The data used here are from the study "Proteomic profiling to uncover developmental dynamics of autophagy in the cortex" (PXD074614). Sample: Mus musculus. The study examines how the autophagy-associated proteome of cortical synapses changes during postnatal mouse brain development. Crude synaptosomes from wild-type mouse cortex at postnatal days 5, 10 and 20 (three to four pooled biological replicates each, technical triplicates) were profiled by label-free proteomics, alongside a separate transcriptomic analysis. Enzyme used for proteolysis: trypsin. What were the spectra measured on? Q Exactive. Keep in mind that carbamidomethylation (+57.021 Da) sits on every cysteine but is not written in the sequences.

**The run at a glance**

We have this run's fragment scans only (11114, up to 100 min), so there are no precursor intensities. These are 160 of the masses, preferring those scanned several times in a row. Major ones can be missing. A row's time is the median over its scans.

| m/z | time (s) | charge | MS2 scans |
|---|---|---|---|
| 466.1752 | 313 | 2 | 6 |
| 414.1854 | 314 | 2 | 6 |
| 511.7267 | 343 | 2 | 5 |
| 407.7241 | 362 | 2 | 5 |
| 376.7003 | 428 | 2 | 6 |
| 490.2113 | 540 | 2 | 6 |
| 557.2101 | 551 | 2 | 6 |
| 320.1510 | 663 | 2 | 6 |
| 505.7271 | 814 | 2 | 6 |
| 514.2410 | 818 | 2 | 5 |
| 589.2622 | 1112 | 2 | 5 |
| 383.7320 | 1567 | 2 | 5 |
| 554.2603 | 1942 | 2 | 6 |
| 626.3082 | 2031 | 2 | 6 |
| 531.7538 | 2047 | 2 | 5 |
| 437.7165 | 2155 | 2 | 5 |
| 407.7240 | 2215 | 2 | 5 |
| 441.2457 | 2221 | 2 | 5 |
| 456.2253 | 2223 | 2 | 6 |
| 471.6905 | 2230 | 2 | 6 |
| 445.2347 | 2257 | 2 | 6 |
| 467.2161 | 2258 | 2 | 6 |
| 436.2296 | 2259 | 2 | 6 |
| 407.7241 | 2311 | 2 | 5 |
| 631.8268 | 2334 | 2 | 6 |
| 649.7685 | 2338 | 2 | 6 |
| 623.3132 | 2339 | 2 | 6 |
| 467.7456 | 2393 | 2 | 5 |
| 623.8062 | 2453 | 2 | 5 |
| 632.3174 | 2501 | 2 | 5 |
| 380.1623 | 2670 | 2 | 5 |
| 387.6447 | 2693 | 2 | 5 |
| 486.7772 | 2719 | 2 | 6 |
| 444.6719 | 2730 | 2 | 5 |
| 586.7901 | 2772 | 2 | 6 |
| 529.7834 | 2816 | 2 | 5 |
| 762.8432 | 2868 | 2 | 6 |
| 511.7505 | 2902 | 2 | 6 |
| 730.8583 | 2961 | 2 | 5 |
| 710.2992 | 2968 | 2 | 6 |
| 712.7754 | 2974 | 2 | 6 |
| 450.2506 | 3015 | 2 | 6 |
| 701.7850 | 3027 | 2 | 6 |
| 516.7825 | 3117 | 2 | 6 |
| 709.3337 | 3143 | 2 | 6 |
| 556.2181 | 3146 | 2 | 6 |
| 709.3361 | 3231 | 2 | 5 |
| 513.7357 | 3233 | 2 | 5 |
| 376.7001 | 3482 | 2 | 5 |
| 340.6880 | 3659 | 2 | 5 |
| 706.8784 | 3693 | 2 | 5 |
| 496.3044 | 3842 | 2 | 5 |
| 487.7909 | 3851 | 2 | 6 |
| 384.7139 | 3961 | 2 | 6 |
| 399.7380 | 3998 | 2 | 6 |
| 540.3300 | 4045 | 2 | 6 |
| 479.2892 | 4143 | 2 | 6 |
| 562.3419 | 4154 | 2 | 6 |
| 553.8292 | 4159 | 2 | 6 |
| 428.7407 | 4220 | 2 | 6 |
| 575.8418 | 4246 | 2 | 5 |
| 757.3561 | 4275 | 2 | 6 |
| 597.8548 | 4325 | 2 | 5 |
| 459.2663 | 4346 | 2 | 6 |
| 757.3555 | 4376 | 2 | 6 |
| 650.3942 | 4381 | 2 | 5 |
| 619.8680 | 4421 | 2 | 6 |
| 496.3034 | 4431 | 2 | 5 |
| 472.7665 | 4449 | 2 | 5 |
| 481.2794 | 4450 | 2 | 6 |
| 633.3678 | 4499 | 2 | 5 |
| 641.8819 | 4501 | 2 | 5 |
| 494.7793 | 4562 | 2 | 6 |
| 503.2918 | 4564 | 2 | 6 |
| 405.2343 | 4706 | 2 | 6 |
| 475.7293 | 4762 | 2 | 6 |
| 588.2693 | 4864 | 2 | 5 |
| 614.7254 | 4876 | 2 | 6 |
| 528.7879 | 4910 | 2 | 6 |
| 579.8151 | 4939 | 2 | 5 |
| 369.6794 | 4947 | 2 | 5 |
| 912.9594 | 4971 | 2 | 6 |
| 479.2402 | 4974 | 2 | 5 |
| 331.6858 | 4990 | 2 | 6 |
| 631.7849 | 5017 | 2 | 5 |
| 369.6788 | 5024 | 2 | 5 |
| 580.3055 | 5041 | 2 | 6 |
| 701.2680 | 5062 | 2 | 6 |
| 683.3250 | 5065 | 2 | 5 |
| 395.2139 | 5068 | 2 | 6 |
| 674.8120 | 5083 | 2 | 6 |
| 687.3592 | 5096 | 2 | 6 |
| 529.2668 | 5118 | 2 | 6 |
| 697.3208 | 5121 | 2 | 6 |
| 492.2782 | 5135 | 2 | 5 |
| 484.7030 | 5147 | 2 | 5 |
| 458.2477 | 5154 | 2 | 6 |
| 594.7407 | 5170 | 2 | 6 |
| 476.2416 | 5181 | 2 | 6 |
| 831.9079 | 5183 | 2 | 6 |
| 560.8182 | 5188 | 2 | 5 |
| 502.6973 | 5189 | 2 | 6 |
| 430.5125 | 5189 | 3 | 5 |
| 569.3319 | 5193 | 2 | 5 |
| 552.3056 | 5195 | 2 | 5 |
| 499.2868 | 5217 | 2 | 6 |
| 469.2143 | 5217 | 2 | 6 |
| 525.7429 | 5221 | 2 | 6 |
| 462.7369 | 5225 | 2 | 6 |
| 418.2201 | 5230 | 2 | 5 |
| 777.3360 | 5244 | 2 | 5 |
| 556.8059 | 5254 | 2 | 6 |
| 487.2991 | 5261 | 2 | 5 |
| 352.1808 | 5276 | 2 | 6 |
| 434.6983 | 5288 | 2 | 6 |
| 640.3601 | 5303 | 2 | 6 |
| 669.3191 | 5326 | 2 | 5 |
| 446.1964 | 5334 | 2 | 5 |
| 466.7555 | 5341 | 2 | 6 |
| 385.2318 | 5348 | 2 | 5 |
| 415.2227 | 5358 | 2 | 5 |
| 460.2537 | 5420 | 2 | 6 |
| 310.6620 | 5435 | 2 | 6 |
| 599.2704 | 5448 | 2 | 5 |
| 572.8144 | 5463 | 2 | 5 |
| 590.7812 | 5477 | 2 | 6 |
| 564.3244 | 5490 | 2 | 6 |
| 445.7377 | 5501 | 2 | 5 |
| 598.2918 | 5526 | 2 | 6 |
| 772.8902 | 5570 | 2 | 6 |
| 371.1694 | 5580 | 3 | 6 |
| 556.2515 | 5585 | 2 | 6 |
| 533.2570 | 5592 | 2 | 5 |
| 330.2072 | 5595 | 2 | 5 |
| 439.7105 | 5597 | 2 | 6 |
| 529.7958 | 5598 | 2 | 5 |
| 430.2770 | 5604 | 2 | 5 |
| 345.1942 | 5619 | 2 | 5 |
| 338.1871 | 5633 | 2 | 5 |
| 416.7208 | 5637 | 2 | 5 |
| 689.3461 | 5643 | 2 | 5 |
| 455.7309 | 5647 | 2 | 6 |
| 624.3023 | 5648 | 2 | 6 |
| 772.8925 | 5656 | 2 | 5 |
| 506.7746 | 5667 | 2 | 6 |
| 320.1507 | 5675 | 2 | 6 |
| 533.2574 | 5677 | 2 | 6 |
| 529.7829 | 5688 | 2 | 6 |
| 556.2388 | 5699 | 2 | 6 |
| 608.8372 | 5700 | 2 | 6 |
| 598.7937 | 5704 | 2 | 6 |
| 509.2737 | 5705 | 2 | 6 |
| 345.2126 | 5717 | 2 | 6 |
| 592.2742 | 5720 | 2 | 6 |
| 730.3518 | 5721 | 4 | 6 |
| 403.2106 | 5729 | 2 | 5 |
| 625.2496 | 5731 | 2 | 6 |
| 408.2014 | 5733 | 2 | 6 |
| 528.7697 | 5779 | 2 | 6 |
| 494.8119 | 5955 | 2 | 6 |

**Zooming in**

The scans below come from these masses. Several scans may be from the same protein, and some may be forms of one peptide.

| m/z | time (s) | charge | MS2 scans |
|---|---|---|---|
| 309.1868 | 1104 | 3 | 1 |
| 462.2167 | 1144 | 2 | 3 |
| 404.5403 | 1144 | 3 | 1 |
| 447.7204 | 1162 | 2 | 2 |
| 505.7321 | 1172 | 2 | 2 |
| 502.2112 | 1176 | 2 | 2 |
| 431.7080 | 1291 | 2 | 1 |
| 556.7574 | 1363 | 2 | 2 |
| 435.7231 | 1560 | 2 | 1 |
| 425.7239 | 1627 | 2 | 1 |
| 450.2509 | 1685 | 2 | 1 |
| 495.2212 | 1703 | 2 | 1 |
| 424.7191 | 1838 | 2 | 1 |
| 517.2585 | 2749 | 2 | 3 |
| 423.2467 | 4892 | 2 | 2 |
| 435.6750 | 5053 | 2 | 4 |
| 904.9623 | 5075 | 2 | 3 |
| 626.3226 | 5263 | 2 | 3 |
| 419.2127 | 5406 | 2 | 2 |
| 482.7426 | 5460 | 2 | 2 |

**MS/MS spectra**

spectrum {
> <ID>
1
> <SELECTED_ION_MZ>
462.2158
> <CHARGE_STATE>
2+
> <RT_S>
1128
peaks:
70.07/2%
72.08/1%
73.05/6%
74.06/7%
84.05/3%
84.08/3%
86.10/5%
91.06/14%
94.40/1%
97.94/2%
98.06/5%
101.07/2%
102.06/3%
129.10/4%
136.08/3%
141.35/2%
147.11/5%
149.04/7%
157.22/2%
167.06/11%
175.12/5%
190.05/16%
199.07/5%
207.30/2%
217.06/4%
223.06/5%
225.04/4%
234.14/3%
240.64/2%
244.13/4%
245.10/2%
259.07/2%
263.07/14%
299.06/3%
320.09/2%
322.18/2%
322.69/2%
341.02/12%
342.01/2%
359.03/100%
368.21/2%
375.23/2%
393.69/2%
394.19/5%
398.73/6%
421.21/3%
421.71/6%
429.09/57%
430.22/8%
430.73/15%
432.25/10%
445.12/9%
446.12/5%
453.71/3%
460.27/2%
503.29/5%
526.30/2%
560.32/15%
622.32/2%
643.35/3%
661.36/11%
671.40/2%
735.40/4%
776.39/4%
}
Peak annotations: y1 = 175.12, y3 = 375.23, y4 = 432.25, y5 = 503.29, y6 = 560.32, y7 = 661.36, y8 = 776.39, b2 = 263.07, y7-H2O = 643.35, y7-H2O²⁺ = 322.18, b2-CH4SO = 199.07, prec-CH4SO²⁺ = 430.22, prec-NH3²⁺ = 453.71, immonium T = 74.06, immonium L/I = 86.10
Peptide: M[Oxidation]DTGAGSIR
Posterior probability: 0.99

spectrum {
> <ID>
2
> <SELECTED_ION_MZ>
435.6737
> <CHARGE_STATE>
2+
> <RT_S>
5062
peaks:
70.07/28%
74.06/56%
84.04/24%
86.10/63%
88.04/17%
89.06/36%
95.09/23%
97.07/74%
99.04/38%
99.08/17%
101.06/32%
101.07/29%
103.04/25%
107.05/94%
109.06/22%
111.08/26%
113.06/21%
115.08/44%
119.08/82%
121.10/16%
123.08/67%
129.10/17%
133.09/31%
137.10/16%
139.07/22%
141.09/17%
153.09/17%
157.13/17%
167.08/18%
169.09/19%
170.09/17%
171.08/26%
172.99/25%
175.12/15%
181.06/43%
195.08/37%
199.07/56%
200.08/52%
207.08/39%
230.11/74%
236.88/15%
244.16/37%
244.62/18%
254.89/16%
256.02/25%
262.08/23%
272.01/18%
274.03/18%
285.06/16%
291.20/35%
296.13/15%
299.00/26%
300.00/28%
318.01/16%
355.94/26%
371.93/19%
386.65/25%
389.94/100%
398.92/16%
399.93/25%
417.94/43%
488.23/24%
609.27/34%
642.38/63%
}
Peak annotations: y1 = 175.12, y5 = 609.27, b2 = 262.08, y5-H2O²⁺ = 296.13, immonium E-H2O = 84.04
Peptide: NM[Oxidation]SAM[Oxidation]ER
Posterior probability: 0.75

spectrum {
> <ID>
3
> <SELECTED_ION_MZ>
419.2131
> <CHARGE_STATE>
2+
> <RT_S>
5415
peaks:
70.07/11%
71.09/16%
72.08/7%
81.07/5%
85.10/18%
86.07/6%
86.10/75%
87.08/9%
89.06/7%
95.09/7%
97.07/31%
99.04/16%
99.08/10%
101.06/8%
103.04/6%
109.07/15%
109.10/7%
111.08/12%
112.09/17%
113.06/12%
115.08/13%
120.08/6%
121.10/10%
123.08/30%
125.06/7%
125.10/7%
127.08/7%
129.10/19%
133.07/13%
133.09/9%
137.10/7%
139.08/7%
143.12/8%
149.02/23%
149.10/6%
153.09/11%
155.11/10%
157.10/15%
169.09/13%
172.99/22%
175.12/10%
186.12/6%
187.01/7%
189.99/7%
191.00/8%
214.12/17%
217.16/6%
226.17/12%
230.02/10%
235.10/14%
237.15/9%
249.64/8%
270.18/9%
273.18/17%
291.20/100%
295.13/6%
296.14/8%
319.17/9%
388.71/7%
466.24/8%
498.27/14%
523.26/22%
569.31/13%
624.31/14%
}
Peak annotations: y1 = 175.12, y3 = 319.17, y4 = 466.24, y5 = 523.26, y6 = 624.31, b2 = 214.12, a2 = 186.12, immonium L/I = 86.10, immonium R-NH3 = 112.09, immonium F = 120.08
Peptide: [Carbamyl]-GLTGFGSR
Posterior probability: 0.65

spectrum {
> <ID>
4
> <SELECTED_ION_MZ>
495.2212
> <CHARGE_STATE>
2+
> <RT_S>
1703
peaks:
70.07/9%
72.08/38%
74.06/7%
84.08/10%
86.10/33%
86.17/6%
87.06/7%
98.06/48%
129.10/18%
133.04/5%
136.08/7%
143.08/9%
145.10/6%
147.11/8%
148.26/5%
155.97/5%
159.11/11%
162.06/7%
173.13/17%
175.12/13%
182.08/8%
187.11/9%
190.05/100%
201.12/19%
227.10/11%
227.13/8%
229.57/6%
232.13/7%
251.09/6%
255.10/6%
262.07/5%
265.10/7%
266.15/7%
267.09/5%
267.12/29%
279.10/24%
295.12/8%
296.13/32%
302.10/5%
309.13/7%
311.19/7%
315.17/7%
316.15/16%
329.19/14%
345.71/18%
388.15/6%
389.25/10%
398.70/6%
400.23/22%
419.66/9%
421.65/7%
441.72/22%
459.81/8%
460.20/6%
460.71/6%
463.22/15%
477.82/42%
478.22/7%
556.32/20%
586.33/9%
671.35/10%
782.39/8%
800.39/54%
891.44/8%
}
Peak annotations: y1 = 175.12, y3 = 329.19, y4 = 400.23, y6 = 556.32, y7 = 671.35, y8 = 800.39, b1 = 190.05, b2-CH4SO = 255.10, a1 = 162.06, prec-CH4SO²⁺ = 463.22, internal-EDG = 302.10, immonium P = 70.07, immonium V = 72.08
Peptide: [Acetyl]-M[Oxidation]EDGVAGPR
Posterior probability: 0.99

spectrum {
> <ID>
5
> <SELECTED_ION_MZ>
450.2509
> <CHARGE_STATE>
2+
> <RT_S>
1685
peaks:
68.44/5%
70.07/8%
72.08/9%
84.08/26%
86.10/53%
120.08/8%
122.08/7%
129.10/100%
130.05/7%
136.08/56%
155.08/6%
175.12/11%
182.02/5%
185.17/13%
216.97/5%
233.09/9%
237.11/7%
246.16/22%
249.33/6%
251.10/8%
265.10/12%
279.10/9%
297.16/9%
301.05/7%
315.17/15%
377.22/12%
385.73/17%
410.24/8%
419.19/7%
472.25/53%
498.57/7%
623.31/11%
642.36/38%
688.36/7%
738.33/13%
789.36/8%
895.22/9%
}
Peak annotations: y1 = 175.12, y2 = 246.16, y4 = 472.25, y6 = 642.36, y7²⁺ = 385.73, b1 = 130.05, b3 = 315.17, y7-NH3²⁺ = 377.22, b3-H2O = 297.16, b4-H2O = 410.24, immonium P = 70.07, immonium K-NH3 = 84.08, immonium L/I = 86.10
Peptide: [Acetyl]-SKGLPEAR
Posterior probability: 0.95

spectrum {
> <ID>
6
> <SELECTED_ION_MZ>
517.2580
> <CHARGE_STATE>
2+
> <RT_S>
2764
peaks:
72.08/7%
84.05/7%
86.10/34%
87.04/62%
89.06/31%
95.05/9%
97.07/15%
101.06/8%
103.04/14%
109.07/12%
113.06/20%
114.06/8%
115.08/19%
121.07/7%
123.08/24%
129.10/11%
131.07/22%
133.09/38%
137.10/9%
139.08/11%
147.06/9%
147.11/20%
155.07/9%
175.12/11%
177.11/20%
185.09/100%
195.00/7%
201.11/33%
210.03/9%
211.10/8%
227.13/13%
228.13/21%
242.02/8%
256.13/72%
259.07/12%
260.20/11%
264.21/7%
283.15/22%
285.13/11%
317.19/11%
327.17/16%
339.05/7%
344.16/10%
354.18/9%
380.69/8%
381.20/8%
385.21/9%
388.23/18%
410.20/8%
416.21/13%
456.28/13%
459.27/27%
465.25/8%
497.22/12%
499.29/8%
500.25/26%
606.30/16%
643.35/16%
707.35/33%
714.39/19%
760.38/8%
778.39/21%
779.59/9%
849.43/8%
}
Peak annotations: y1 = 175.12, y3 = 317.19, y4 = 388.23, y5 = 459.27, y6 = 606.30, y7 = 707.35, y7²⁺ = 354.18, y8 = 778.39, y9 = 849.43, b1 = 114.06, b2 = 185.09, b3 = 256.13, b4 = 327.17, y7-CH4SO = 643.35, y8-CH4SO = 714.39, y8-H2O = 760.38, y8-H2O²⁺ = 380.69, y9-H2O²⁺ = 416.21, b5-H2O = 410.20, a3 = 228.13
Peptide: [Acetyl]-AAAATM[Oxidation]AAAAR
Posterior probability: 0.99

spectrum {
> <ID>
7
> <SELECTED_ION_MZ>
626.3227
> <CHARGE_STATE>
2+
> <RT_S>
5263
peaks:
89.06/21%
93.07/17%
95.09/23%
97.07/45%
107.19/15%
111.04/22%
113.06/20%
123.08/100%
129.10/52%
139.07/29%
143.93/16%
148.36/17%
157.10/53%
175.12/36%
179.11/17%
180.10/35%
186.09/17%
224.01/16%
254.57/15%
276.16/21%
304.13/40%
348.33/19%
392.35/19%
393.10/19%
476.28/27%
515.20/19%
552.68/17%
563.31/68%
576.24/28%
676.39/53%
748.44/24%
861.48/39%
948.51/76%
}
Peak annotations: y1 = 175.12, y2 = 276.16, y4 = 476.28, y5 = 563.31, y6 = 676.39, y8 = 861.48, y9 = 948.51, b1 = 157.10, b2 = 304.13, b5 = 576.24, a1 = 129.10, internal-NA = 186.09
Peptide: [Carbamyl]-LM[Oxidation]SNALSTVTR
Posterior probability: 0.90

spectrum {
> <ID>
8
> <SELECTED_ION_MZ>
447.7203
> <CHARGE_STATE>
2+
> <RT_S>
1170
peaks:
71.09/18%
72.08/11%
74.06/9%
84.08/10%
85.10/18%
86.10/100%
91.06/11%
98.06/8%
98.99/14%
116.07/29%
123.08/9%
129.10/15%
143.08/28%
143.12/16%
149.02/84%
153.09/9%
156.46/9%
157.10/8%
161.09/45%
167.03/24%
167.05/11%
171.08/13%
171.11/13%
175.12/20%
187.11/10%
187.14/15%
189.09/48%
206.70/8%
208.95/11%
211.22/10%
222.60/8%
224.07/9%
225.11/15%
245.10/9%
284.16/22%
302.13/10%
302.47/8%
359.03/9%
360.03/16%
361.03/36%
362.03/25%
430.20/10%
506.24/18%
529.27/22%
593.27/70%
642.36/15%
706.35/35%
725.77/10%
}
Peak annotations: y1 = 175.12, y4 = 506.24, y5 = 593.27, y6 = 706.35, b2 = 189.09, y5-CH4SO = 529.27, y6-CH4SO = 642.36, b2-H2O = 171.08, b3-H2O = 284.16, a2 = 161.09, immonium L/I = 86.10
Peptide: STLSM[Oxidation]SPR
Posterior probability: 0.98

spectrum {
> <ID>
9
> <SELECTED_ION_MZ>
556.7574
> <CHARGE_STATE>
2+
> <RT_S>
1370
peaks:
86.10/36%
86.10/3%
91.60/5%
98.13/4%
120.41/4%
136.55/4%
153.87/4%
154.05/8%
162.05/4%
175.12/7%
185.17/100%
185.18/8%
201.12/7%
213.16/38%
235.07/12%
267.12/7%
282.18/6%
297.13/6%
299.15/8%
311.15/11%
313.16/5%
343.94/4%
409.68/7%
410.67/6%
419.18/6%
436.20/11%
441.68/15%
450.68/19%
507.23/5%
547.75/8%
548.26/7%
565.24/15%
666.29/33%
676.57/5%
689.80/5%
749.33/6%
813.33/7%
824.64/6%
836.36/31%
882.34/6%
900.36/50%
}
Peak annotations: y1 = 175.12, y3 = 436.20, y4 = 565.24, y5 = 666.29, y6 = 813.33, y7 = 900.36, y7²⁺ = 450.68, y8²⁺ = 507.23, b2 = 213.16, y6-CH4SO = 749.33, y7-CH4SO = 836.36, y7-H2O = 882.34, y7-H2O²⁺ = 441.68, b3-H2O = 282.18, a2 = 185.17, prec-H2O²⁺ = 547.75, internal-LS = 201.12, internal-SM[Oxidation] = 235.07, immonium L/I = 86.10
Peptide: VLSM[Oxidation]TETCR
Posterior probability: 0.99

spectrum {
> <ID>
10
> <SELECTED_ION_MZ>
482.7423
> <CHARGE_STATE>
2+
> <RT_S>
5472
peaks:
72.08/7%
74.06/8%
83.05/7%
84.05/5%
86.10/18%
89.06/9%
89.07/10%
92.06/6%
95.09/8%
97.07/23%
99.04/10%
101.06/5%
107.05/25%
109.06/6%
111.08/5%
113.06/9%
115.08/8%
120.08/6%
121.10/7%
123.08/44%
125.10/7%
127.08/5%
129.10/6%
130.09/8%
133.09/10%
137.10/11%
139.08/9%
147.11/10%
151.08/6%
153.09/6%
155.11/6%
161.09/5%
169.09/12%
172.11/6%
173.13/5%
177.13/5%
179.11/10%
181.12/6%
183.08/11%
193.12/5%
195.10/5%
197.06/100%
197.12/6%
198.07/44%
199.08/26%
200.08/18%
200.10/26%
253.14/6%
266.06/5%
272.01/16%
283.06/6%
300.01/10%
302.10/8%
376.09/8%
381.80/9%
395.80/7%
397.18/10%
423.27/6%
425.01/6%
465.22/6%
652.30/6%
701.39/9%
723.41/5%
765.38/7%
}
Peak annotations: y1 = 147.11, y5 = 652.30, y6 = 765.38, b2 = 200.10, y1-H2O = 129.10, y1-NH3 = 130.09, y6-CH4SO = 701.39, b2-NH3 = 183.08, a2 = 172.11, immonium T = 74.06, immonium E-H2O = 84.05, immonium L/I = 86.10
Peptide: AQLTEQM[Oxidation]K
Posterior probability: 0.90

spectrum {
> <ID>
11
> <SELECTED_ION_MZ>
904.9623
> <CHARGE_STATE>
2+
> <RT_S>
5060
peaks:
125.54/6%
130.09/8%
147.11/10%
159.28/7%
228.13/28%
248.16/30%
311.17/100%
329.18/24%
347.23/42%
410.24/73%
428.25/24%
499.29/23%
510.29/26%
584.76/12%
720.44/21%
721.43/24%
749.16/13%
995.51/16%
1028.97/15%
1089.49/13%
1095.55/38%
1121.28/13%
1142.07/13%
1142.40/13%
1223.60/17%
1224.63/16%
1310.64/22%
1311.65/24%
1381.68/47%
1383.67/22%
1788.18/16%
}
Peak annotations: y1 = 147.11, y2 = 248.16, y3 = 347.23, y4 = 510.29, y9 = 1095.55, y10 = 1223.60, y11 = 1310.64, y12 = 1381.68, b2 = 228.13, b3 = 329.18, b4 = 428.25, b5 = 499.29, b10 = 1089.49, y1-NH3 = 130.09, b3-H2O = 311.17, b4-H2O = 410.24, y11+i = 1311.65
Peptide: [Carbamyl]-AITVASQTNCPLYVTK
Posterior probability: 0.85

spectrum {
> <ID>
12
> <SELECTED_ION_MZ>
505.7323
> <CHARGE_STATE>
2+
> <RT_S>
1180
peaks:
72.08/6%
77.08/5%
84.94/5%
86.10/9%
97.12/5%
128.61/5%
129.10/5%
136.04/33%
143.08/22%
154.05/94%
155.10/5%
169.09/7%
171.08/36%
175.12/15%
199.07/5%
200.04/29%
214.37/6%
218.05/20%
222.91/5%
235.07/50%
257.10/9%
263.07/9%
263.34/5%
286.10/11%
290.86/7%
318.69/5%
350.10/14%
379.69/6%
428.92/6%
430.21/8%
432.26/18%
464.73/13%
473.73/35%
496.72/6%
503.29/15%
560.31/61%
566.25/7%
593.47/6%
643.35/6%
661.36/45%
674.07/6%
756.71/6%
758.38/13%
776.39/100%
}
Compared with scan 1, this peptide measures about 87.03 Da heavier. Recurring here: that scan's y1, y4, y5, y6, y7 and y8. Moved by the same mass: scan 1's b2 to 350.10 (b3 here).
Peak annotations: y1 = 175.12, y4 = 432.26, y5 = 503.29, y6 = 560.31, y7 = 661.36, y8 = 776.39, b2 = 235.07, b3 = 350.10, y7-H2O = 643.35, y8-H2O = 758.38, y8-H2O²⁺ = 379.69, b2-CH4SO = 171.08, b3-CH4SO = 286.10, prec-CH4SO²⁺ = 473.73, prec-H2O²⁺ = 496.72, internal-M[Oxidation]D = 263.07, immonium L/I = 86.10
Peptide: SM[Oxidation]DTGAGSIR
Posterior probability: 0.99

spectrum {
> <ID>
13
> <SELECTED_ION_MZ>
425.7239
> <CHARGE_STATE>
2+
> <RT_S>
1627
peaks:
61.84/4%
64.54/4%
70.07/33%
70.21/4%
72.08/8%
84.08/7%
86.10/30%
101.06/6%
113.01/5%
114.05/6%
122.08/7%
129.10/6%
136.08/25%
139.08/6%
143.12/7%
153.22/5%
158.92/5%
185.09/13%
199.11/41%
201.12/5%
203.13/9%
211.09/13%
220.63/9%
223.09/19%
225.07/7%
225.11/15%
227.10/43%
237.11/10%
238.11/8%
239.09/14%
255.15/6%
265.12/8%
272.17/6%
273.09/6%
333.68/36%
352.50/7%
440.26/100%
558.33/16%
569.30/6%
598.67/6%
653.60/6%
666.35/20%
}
Peak annotations: y2 = 272.17, y4 = 440.26, y4²⁺ = 220.63, y5 = 569.30, y6 = 666.35, y6²⁺ = 333.68, b1 = 114.05, b2 = 185.09, y2-NH3 = 255.15, immonium P = 70.07
Peptide: [Acetyl]-AAPEPAPR
Posterior probability: 0.99

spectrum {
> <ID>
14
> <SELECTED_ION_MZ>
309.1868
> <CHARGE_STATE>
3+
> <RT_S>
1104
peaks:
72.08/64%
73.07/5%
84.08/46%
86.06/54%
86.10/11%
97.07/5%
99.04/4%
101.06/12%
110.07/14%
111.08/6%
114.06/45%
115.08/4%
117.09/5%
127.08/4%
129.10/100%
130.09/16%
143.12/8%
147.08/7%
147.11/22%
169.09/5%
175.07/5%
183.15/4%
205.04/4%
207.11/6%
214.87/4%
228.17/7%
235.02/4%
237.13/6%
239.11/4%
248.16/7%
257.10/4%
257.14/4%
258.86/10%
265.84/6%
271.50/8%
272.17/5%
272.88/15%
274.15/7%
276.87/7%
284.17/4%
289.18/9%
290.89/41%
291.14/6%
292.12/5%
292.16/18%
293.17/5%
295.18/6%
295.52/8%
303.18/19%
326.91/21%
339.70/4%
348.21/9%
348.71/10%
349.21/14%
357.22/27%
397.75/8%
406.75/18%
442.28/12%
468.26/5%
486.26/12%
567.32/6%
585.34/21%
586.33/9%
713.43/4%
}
Peak annotations: y1 = 147.11, y2 = 248.16, y3 = 349.21, y4 = 486.26, y5 = 585.34, y5²⁺ = 293.17, y6 = 713.43, y6²⁺ = 357.22, y7²⁺ = 406.75, y7³⁺ = 271.50, b1 = 114.06, b5²⁺ = 289.18, b6²⁺ = 339.70, y1-H2O = 129.10, y1-NH3 = 130.09, y4-H2O = 468.26, y5-H2O = 567.32, y5-H2O²⁺ = 284.17, y6-H2O²⁺ = 348.21, y6-NH3²⁺ = 348.71, y7-H2O²⁺ = 397.75, a1 = 86.06, prec-H2O³⁺ = 303.18, internal-VK = 228.17, internal-VH = 237.13, immonium V = 72.08, immonium K-NH3 = 84.08, immonium H = 110.07
Peptide: [Acetyl]-AVKVHTTK
Posterior probability: 0.99

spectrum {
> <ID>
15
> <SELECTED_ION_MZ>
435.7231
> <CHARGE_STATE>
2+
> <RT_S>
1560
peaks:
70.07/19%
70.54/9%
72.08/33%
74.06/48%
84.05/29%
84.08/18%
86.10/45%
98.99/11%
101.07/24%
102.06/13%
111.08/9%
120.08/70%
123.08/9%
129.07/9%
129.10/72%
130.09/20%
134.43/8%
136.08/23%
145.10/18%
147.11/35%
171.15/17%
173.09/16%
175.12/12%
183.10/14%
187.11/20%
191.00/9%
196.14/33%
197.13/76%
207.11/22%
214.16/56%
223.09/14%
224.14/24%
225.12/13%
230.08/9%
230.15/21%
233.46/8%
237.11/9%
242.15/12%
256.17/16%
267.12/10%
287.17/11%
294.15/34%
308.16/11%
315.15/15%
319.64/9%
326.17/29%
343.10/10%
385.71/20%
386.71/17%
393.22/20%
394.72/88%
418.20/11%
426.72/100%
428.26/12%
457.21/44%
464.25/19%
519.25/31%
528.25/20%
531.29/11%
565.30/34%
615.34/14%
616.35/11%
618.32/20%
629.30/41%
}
Peak annotations: y1 = 147.11, y2 = 294.15, y3 = 457.21, y4 = 528.25, y5 = 629.30, y5²⁺ = 315.15, b2 = 242.15, y1-H2O = 129.10, y1-NH3 = 130.09, y2-CH4SO = 230.15, y3-CH4SO = 393.22, y4-CH4SO = 464.25, y5-CH4SO = 565.30, b2-H2O = 224.14, b2-NH3 = 225.12, b3-NH3 = 326.17, a1 = 101.07, a2 = 214.16, prec-H2O²⁺ = 426.72, immonium T = 74.06, immonium Q-NH3 = 84.05, immonium K-NH3 = 84.08, immonium L/I = 86.10, immonium Y = 136.08
Peptide: QLTAYM[Oxidation]K
Posterior probability: 0.99

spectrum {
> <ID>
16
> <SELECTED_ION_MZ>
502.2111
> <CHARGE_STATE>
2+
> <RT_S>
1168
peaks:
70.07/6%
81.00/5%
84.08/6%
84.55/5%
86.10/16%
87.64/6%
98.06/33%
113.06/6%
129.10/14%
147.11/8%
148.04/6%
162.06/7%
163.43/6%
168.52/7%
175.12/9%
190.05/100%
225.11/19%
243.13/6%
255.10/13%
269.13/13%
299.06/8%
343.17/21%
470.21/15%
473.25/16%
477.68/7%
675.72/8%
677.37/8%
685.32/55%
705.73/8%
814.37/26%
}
Peak annotations: y1 = 175.12, y4 = 473.25, y6 = 685.32, y6²⁺ = 343.17, y7 = 814.37, b1 = 190.05, b2-CH4SO = 255.10, a1 = 162.06, prec-CH4SO²⁺ = 470.21, immonium P = 70.07
Peptide: [Acetyl]-M[Oxidation]EPDNSPR
Posterior probability: 0.99

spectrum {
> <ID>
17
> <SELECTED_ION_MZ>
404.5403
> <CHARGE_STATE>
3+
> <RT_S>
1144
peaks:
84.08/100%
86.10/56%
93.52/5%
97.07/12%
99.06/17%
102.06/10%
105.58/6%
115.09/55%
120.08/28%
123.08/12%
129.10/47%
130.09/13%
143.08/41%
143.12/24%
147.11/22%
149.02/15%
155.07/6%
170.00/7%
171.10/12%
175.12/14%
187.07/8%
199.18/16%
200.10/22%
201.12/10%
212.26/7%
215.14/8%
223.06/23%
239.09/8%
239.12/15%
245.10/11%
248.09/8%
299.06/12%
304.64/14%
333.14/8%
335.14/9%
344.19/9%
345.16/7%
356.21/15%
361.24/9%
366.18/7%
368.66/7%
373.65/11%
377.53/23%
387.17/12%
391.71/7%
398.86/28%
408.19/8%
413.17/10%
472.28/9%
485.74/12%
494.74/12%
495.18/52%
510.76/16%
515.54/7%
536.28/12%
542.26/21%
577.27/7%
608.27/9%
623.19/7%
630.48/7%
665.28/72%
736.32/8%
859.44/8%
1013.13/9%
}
Peak annotations: y1 = 147.11, y3 = 408.19, y4 = 536.28, y6²⁺ = 391.71, y9²⁺ = 542.26, y1-H2O = 129.10, y1-NH3 = 130.09, y3-CH4SO = 344.19, y4-CH4SO = 472.28, b4-NH3 = 413.17, prec-NH3³⁺ = 398.86, immonium K-NH3 = 84.08, immonium E = 102.06, immonium F = 120.08
Peptide: KGEDFVKNM[Oxidation]K
Posterior probability: 0.90

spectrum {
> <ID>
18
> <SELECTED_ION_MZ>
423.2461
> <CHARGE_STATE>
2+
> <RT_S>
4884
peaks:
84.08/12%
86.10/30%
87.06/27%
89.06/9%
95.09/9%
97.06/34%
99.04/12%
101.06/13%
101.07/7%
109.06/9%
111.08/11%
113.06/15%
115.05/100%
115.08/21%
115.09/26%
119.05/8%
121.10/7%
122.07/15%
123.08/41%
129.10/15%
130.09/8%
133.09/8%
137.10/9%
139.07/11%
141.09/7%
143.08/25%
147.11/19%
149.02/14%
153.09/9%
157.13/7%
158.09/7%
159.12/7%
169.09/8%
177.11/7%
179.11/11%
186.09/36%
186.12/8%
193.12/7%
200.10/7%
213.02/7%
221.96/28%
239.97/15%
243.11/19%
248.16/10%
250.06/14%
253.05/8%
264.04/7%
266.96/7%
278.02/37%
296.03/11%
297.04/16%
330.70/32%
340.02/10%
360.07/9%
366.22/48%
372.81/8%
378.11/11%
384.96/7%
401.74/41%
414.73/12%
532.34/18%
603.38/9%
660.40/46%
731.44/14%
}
Peak annotations: y1 = 147.11, y2 = 248.16, y5 = 532.34, y6 = 603.38, y7 = 660.40, y7²⁺ = 330.70, y8 = 731.44, y8²⁺ = 366.22, b1 = 115.05, b2 = 186.09, b3 = 243.11, y1-H2O = 129.10, y1-NH3 = 130.09, a1 = 87.06, a2 = 158.09, prec-NH3²⁺ = 414.73, internal-AGA = 200.10, immonium K-NH3 = 84.08
Peptide: [Carbamyl]-AAGAGKVTK
Posterior probability: 0.80

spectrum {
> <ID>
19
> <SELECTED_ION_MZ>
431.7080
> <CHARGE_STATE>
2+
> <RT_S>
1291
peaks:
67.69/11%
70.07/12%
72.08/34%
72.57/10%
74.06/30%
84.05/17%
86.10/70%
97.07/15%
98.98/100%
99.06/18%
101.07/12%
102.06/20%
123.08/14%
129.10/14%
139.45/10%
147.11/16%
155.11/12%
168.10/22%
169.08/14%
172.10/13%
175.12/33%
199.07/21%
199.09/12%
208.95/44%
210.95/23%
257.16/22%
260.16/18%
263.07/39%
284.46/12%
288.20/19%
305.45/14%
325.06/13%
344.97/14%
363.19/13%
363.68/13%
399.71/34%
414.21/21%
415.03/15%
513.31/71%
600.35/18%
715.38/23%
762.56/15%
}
Peak annotations: y1 = 175.12, y2 = 288.20, y4 = 513.31, y4²⁺ = 257.16, y5 = 600.35, y6 = 715.38, b2 = 263.07, b2-CH4SO = 199.07, prec-CH4SO²⁺ = 399.71, immonium P = 70.07, immonium Q-NH3 = 84.05, immonium L/I = 86.10, immonium Q = 101.07
Peptide: M[Oxidation]DSPQIR
Posterior probability: 0.99

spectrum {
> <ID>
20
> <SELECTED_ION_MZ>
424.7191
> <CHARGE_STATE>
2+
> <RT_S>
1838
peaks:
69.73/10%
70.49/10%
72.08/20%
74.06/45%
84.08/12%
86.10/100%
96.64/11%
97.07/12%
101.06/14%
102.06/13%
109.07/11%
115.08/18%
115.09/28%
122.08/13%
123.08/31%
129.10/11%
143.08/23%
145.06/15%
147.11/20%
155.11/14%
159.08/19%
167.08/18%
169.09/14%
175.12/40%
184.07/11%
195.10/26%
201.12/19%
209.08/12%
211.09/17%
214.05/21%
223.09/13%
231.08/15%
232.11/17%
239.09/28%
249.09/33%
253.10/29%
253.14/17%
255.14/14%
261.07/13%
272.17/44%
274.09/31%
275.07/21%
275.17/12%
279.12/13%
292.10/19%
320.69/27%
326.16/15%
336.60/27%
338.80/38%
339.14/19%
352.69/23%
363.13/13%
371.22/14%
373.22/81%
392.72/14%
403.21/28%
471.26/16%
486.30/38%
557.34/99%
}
Peak annotations: y1 = 175.12, y2 = 272.17, y3 = 373.22, y4 = 486.30, y5 = 557.34, y6²⁺ = 352.69, b1 = 145.06, b2 = 292.10, b3 = 363.13, y2-NH3 = 255.14, y6-CH4SO²⁺ = 320.69, b2-H2O = 274.09, prec-CH4SO²⁺ = 392.72, immonium T = 74.06, immonium L/I = 86.10
Peptide: [Carbamyl]-TM[Oxidation]AITPR
Posterior probability: 0.90

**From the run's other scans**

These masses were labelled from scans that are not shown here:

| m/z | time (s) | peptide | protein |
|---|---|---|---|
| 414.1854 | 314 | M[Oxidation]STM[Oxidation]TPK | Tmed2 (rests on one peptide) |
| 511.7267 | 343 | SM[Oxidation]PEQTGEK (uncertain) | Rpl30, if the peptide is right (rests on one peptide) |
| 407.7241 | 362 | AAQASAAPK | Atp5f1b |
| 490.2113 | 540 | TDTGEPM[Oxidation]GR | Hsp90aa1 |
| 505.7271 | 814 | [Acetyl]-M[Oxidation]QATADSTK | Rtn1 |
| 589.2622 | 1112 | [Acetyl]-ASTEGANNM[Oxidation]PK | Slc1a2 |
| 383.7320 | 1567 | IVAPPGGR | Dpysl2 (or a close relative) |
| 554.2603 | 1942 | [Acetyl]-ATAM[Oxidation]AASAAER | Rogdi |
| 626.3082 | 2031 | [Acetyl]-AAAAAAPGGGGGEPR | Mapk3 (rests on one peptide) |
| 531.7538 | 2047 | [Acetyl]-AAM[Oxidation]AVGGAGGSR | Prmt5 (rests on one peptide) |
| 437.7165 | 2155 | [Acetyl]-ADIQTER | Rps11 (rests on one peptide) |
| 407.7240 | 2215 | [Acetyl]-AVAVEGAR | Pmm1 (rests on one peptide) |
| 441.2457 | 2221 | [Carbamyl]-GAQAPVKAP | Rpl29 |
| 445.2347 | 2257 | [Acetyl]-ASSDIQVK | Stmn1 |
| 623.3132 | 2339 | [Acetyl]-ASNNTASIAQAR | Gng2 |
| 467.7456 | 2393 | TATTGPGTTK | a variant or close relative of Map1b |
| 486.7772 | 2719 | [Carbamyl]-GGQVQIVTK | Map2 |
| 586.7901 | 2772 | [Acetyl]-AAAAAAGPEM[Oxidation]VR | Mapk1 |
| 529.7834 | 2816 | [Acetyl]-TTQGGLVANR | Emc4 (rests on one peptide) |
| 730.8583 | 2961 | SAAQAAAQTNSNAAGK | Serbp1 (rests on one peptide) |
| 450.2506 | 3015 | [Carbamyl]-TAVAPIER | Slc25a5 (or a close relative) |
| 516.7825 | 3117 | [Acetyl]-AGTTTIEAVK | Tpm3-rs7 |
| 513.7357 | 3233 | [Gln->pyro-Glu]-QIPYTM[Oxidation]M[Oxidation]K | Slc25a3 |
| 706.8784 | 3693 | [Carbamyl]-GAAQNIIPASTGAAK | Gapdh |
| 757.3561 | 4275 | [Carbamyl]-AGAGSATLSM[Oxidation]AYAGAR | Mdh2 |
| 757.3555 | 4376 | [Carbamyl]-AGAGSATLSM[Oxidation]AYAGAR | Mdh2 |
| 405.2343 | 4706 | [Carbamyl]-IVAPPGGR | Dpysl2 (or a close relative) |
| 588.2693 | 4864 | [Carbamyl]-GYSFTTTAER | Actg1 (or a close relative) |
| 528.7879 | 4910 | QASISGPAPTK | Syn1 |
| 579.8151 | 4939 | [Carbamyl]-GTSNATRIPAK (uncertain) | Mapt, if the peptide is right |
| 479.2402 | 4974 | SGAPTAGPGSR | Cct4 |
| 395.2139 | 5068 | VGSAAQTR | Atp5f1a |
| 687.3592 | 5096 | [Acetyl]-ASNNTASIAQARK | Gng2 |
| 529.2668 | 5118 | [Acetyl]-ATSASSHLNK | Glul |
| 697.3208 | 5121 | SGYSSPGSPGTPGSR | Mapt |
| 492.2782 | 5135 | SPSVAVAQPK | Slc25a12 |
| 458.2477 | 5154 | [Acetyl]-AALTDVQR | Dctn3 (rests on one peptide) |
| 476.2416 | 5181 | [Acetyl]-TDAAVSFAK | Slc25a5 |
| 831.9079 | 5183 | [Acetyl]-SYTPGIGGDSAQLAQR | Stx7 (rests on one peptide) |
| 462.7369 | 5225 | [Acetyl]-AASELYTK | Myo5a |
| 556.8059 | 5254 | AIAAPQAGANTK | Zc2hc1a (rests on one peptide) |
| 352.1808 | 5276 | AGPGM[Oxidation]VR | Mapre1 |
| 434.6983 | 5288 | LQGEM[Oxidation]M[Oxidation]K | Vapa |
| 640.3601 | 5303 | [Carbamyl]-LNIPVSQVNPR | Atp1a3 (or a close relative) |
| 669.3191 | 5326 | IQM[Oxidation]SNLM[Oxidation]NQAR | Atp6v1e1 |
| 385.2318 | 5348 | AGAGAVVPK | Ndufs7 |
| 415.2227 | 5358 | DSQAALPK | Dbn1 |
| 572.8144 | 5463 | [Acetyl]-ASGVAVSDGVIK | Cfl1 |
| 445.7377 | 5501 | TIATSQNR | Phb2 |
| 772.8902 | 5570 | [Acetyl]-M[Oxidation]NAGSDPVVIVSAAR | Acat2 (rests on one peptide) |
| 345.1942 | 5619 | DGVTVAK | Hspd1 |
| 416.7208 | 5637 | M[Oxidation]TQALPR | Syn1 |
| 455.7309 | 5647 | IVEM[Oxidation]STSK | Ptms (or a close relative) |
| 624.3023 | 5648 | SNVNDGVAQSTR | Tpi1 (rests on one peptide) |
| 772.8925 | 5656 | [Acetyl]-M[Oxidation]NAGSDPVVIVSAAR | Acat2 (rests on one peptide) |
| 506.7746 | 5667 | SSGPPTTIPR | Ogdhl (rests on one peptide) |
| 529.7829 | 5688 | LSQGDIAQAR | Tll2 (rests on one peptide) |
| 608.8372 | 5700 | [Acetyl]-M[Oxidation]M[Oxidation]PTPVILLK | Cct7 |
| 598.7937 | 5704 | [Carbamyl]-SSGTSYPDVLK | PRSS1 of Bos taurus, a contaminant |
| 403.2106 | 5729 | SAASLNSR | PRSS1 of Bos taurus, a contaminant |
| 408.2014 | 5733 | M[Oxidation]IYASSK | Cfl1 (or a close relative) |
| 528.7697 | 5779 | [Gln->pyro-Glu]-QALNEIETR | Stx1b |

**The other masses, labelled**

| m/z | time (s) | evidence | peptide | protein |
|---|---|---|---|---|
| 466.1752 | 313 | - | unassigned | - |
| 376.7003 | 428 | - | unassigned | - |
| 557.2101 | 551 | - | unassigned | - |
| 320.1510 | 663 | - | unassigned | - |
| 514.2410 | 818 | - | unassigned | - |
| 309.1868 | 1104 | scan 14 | [Acetyl]-AVKVHTTK | Slc25a12 |
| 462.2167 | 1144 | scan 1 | M[Oxidation]DTGAGSIR | Atp5if1 |
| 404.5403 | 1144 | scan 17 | KGEDFVKNM[Oxidation]K | Mdh2 |
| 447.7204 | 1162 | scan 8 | STLSM[Oxidation]SPR | Ppp1r1a |
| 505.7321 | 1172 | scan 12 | SM[Oxidation]DTGAGSIR | Atp5if1 |
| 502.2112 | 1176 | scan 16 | [Acetyl]-M[Oxidation]EPDNSPR | Ppp1r1a |
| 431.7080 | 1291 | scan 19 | M[Oxidation]DSPQIR | Srgap2 |
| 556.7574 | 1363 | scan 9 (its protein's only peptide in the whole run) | VLSM[Oxidation]TETCR | Psmd1 (rests on one peptide) |
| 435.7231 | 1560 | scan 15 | QLTAYM[Oxidation]K | Dync1h1 |
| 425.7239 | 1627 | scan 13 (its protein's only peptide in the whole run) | [Acetyl]-AAPEPAPR | Nrbp2 (rests on one peptide) |
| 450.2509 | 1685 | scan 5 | [Acetyl]-SKGLPEAR | Septin3 |
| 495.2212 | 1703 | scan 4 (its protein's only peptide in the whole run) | [Acetyl]-M[Oxidation]EDGVAGPR | Rcan1 (rests on one peptide) |
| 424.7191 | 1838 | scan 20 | [Carbamyl]-TM[Oxidation]AITPR | Dync1h1 |
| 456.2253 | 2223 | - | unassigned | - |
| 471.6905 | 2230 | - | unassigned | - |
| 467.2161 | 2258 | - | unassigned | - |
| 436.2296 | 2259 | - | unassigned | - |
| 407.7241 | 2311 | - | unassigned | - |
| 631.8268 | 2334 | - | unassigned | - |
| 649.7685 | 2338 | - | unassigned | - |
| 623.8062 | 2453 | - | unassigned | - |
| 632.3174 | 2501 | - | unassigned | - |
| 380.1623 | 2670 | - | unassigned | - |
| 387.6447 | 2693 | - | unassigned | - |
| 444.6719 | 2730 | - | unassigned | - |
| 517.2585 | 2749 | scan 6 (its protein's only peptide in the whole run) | [Acetyl]-AAAATM[Oxidation]AAAAR | Vps52 (rests on one peptide) |
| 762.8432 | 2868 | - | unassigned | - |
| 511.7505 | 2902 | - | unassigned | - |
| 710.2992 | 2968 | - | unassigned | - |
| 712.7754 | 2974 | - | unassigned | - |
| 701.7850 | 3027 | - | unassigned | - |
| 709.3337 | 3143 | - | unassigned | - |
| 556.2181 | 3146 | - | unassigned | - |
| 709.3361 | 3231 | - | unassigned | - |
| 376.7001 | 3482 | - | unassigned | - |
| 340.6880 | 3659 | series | probably an ethoxylated polymer, in a series with steps of C2H4O | - |
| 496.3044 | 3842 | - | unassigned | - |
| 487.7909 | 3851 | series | probably an ethoxylated polymer, in a series with steps of C2H4O | - |
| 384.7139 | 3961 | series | probably an ethoxylated polymer, in a series with steps of C2H4O | - |
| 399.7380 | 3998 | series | probably an ethoxylated polymer, in a series with steps of C2H4O | - |
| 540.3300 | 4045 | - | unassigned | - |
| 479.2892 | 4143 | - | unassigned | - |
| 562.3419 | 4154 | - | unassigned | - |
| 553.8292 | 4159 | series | probably an ethoxylated polymer, in a series with steps of C2H4O | - |
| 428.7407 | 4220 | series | probably an ethoxylated polymer, in a series with steps of C2H4O | - |
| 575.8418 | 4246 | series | probably an ethoxylated polymer, in a series with steps of C2H4O | - |
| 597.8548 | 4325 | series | probably an ethoxylated polymer, in a series with steps of C2H4O | - |
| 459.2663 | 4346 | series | probably an ethoxylated polymer, in a series with steps of C2H4O | - |
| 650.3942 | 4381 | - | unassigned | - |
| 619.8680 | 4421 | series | probably an ethoxylated polymer, in a series with steps of C2H4O | - |
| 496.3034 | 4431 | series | probably an ethoxylated polymer, in a series with steps of C2H4O | - |
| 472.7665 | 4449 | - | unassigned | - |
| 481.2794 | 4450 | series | probably an ethoxylated polymer, in a series with steps of C2H4O | - |
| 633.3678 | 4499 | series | probably an ethoxylated polymer, in a series with steps of C2H4O | - |
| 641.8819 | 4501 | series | probably an ethoxylated polymer, in a series with steps of C2H4O | - |
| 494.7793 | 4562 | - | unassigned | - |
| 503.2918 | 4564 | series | probably an ethoxylated polymer, in a series with steps of C2H4O | - |
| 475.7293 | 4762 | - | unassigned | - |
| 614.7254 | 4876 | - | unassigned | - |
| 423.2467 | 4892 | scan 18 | [Carbamyl]-AAGAGKVTK (uncertain) | Eef1a1, if the peptide is right |
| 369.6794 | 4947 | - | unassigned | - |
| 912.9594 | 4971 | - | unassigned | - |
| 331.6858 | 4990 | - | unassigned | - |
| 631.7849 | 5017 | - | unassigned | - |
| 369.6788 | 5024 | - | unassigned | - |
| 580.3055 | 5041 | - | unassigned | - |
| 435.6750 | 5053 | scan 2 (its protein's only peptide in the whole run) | NM[Oxidation]SAM[Oxidation]ER (uncertain) | Arpc1a, if the peptide is right (rests on one peptide) |
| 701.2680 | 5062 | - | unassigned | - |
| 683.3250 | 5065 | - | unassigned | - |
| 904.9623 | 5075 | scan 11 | [Carbamyl]-AITVASQTNCPLYVTK | Dpysl3 |
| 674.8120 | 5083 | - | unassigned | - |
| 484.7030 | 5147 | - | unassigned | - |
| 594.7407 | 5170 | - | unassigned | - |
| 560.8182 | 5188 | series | probably an ethoxylated polymer, in a series with steps of C2H4O | - |
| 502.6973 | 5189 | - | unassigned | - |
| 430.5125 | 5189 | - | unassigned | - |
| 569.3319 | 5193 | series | probably an ethoxylated polymer, in a series with steps of C2H4O | - |
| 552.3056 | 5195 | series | probably an ethoxylated polymer, in a series with steps of C2H4O | - |
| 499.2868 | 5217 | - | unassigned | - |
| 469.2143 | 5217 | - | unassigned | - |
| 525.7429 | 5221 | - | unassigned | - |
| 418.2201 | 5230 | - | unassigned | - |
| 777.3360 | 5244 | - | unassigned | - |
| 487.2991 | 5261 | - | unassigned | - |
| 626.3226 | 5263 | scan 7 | [Carbamyl]-LM[Oxidation]SNALSTVTR | Mtch1 |
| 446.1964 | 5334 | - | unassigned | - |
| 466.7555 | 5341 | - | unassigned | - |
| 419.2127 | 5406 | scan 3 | [Carbamyl]-GLTGFGSR (uncertain) | - |
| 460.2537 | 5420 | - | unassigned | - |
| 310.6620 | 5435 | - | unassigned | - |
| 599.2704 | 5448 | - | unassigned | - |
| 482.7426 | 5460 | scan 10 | AQLTEQM[Oxidation]K | Srgap2 |
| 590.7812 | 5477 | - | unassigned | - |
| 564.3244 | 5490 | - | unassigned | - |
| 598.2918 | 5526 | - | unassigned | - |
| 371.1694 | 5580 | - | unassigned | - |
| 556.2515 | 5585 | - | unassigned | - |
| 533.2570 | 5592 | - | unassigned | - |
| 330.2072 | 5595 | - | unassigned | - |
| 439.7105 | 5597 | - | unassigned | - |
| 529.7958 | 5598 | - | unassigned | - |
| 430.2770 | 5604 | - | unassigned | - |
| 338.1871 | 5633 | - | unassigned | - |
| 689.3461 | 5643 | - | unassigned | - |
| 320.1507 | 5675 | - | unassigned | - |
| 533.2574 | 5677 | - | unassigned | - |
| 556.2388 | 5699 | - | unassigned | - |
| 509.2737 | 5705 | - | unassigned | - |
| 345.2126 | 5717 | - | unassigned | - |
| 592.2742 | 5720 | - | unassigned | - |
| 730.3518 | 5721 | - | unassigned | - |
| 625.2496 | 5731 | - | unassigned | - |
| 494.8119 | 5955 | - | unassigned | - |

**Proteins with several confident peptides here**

- Scans 1 and 12: 2 peptides of ATPase inhibitor, mitochondrial (Atp5if1, O35143). These scans cover residues 32-41 of its 106 residues.
- Scans 8 and 16: 2 peptides of Protein phosphatase 1 regulatory subunit 1A (Ppp1r1a, Q9ERT9). These scans cover residues 1-8 and 62-69 of its 171 residues.
- Scans 10 and 19: 2 peptides of SLIT-ROBO Rho GTPase-activating protein 2 (Srgap2, Q91Z67). These scans cover residues 26-33 and 914-920 of its 1071 residues.
- Scans 15 and 20: 2 peptides of Cytoplasmic dynein 1 heavy chain 1 (Dync1h1, Q9JHU4). These scans cover residues 655-661 and 3166-3172 of its 4644 residues.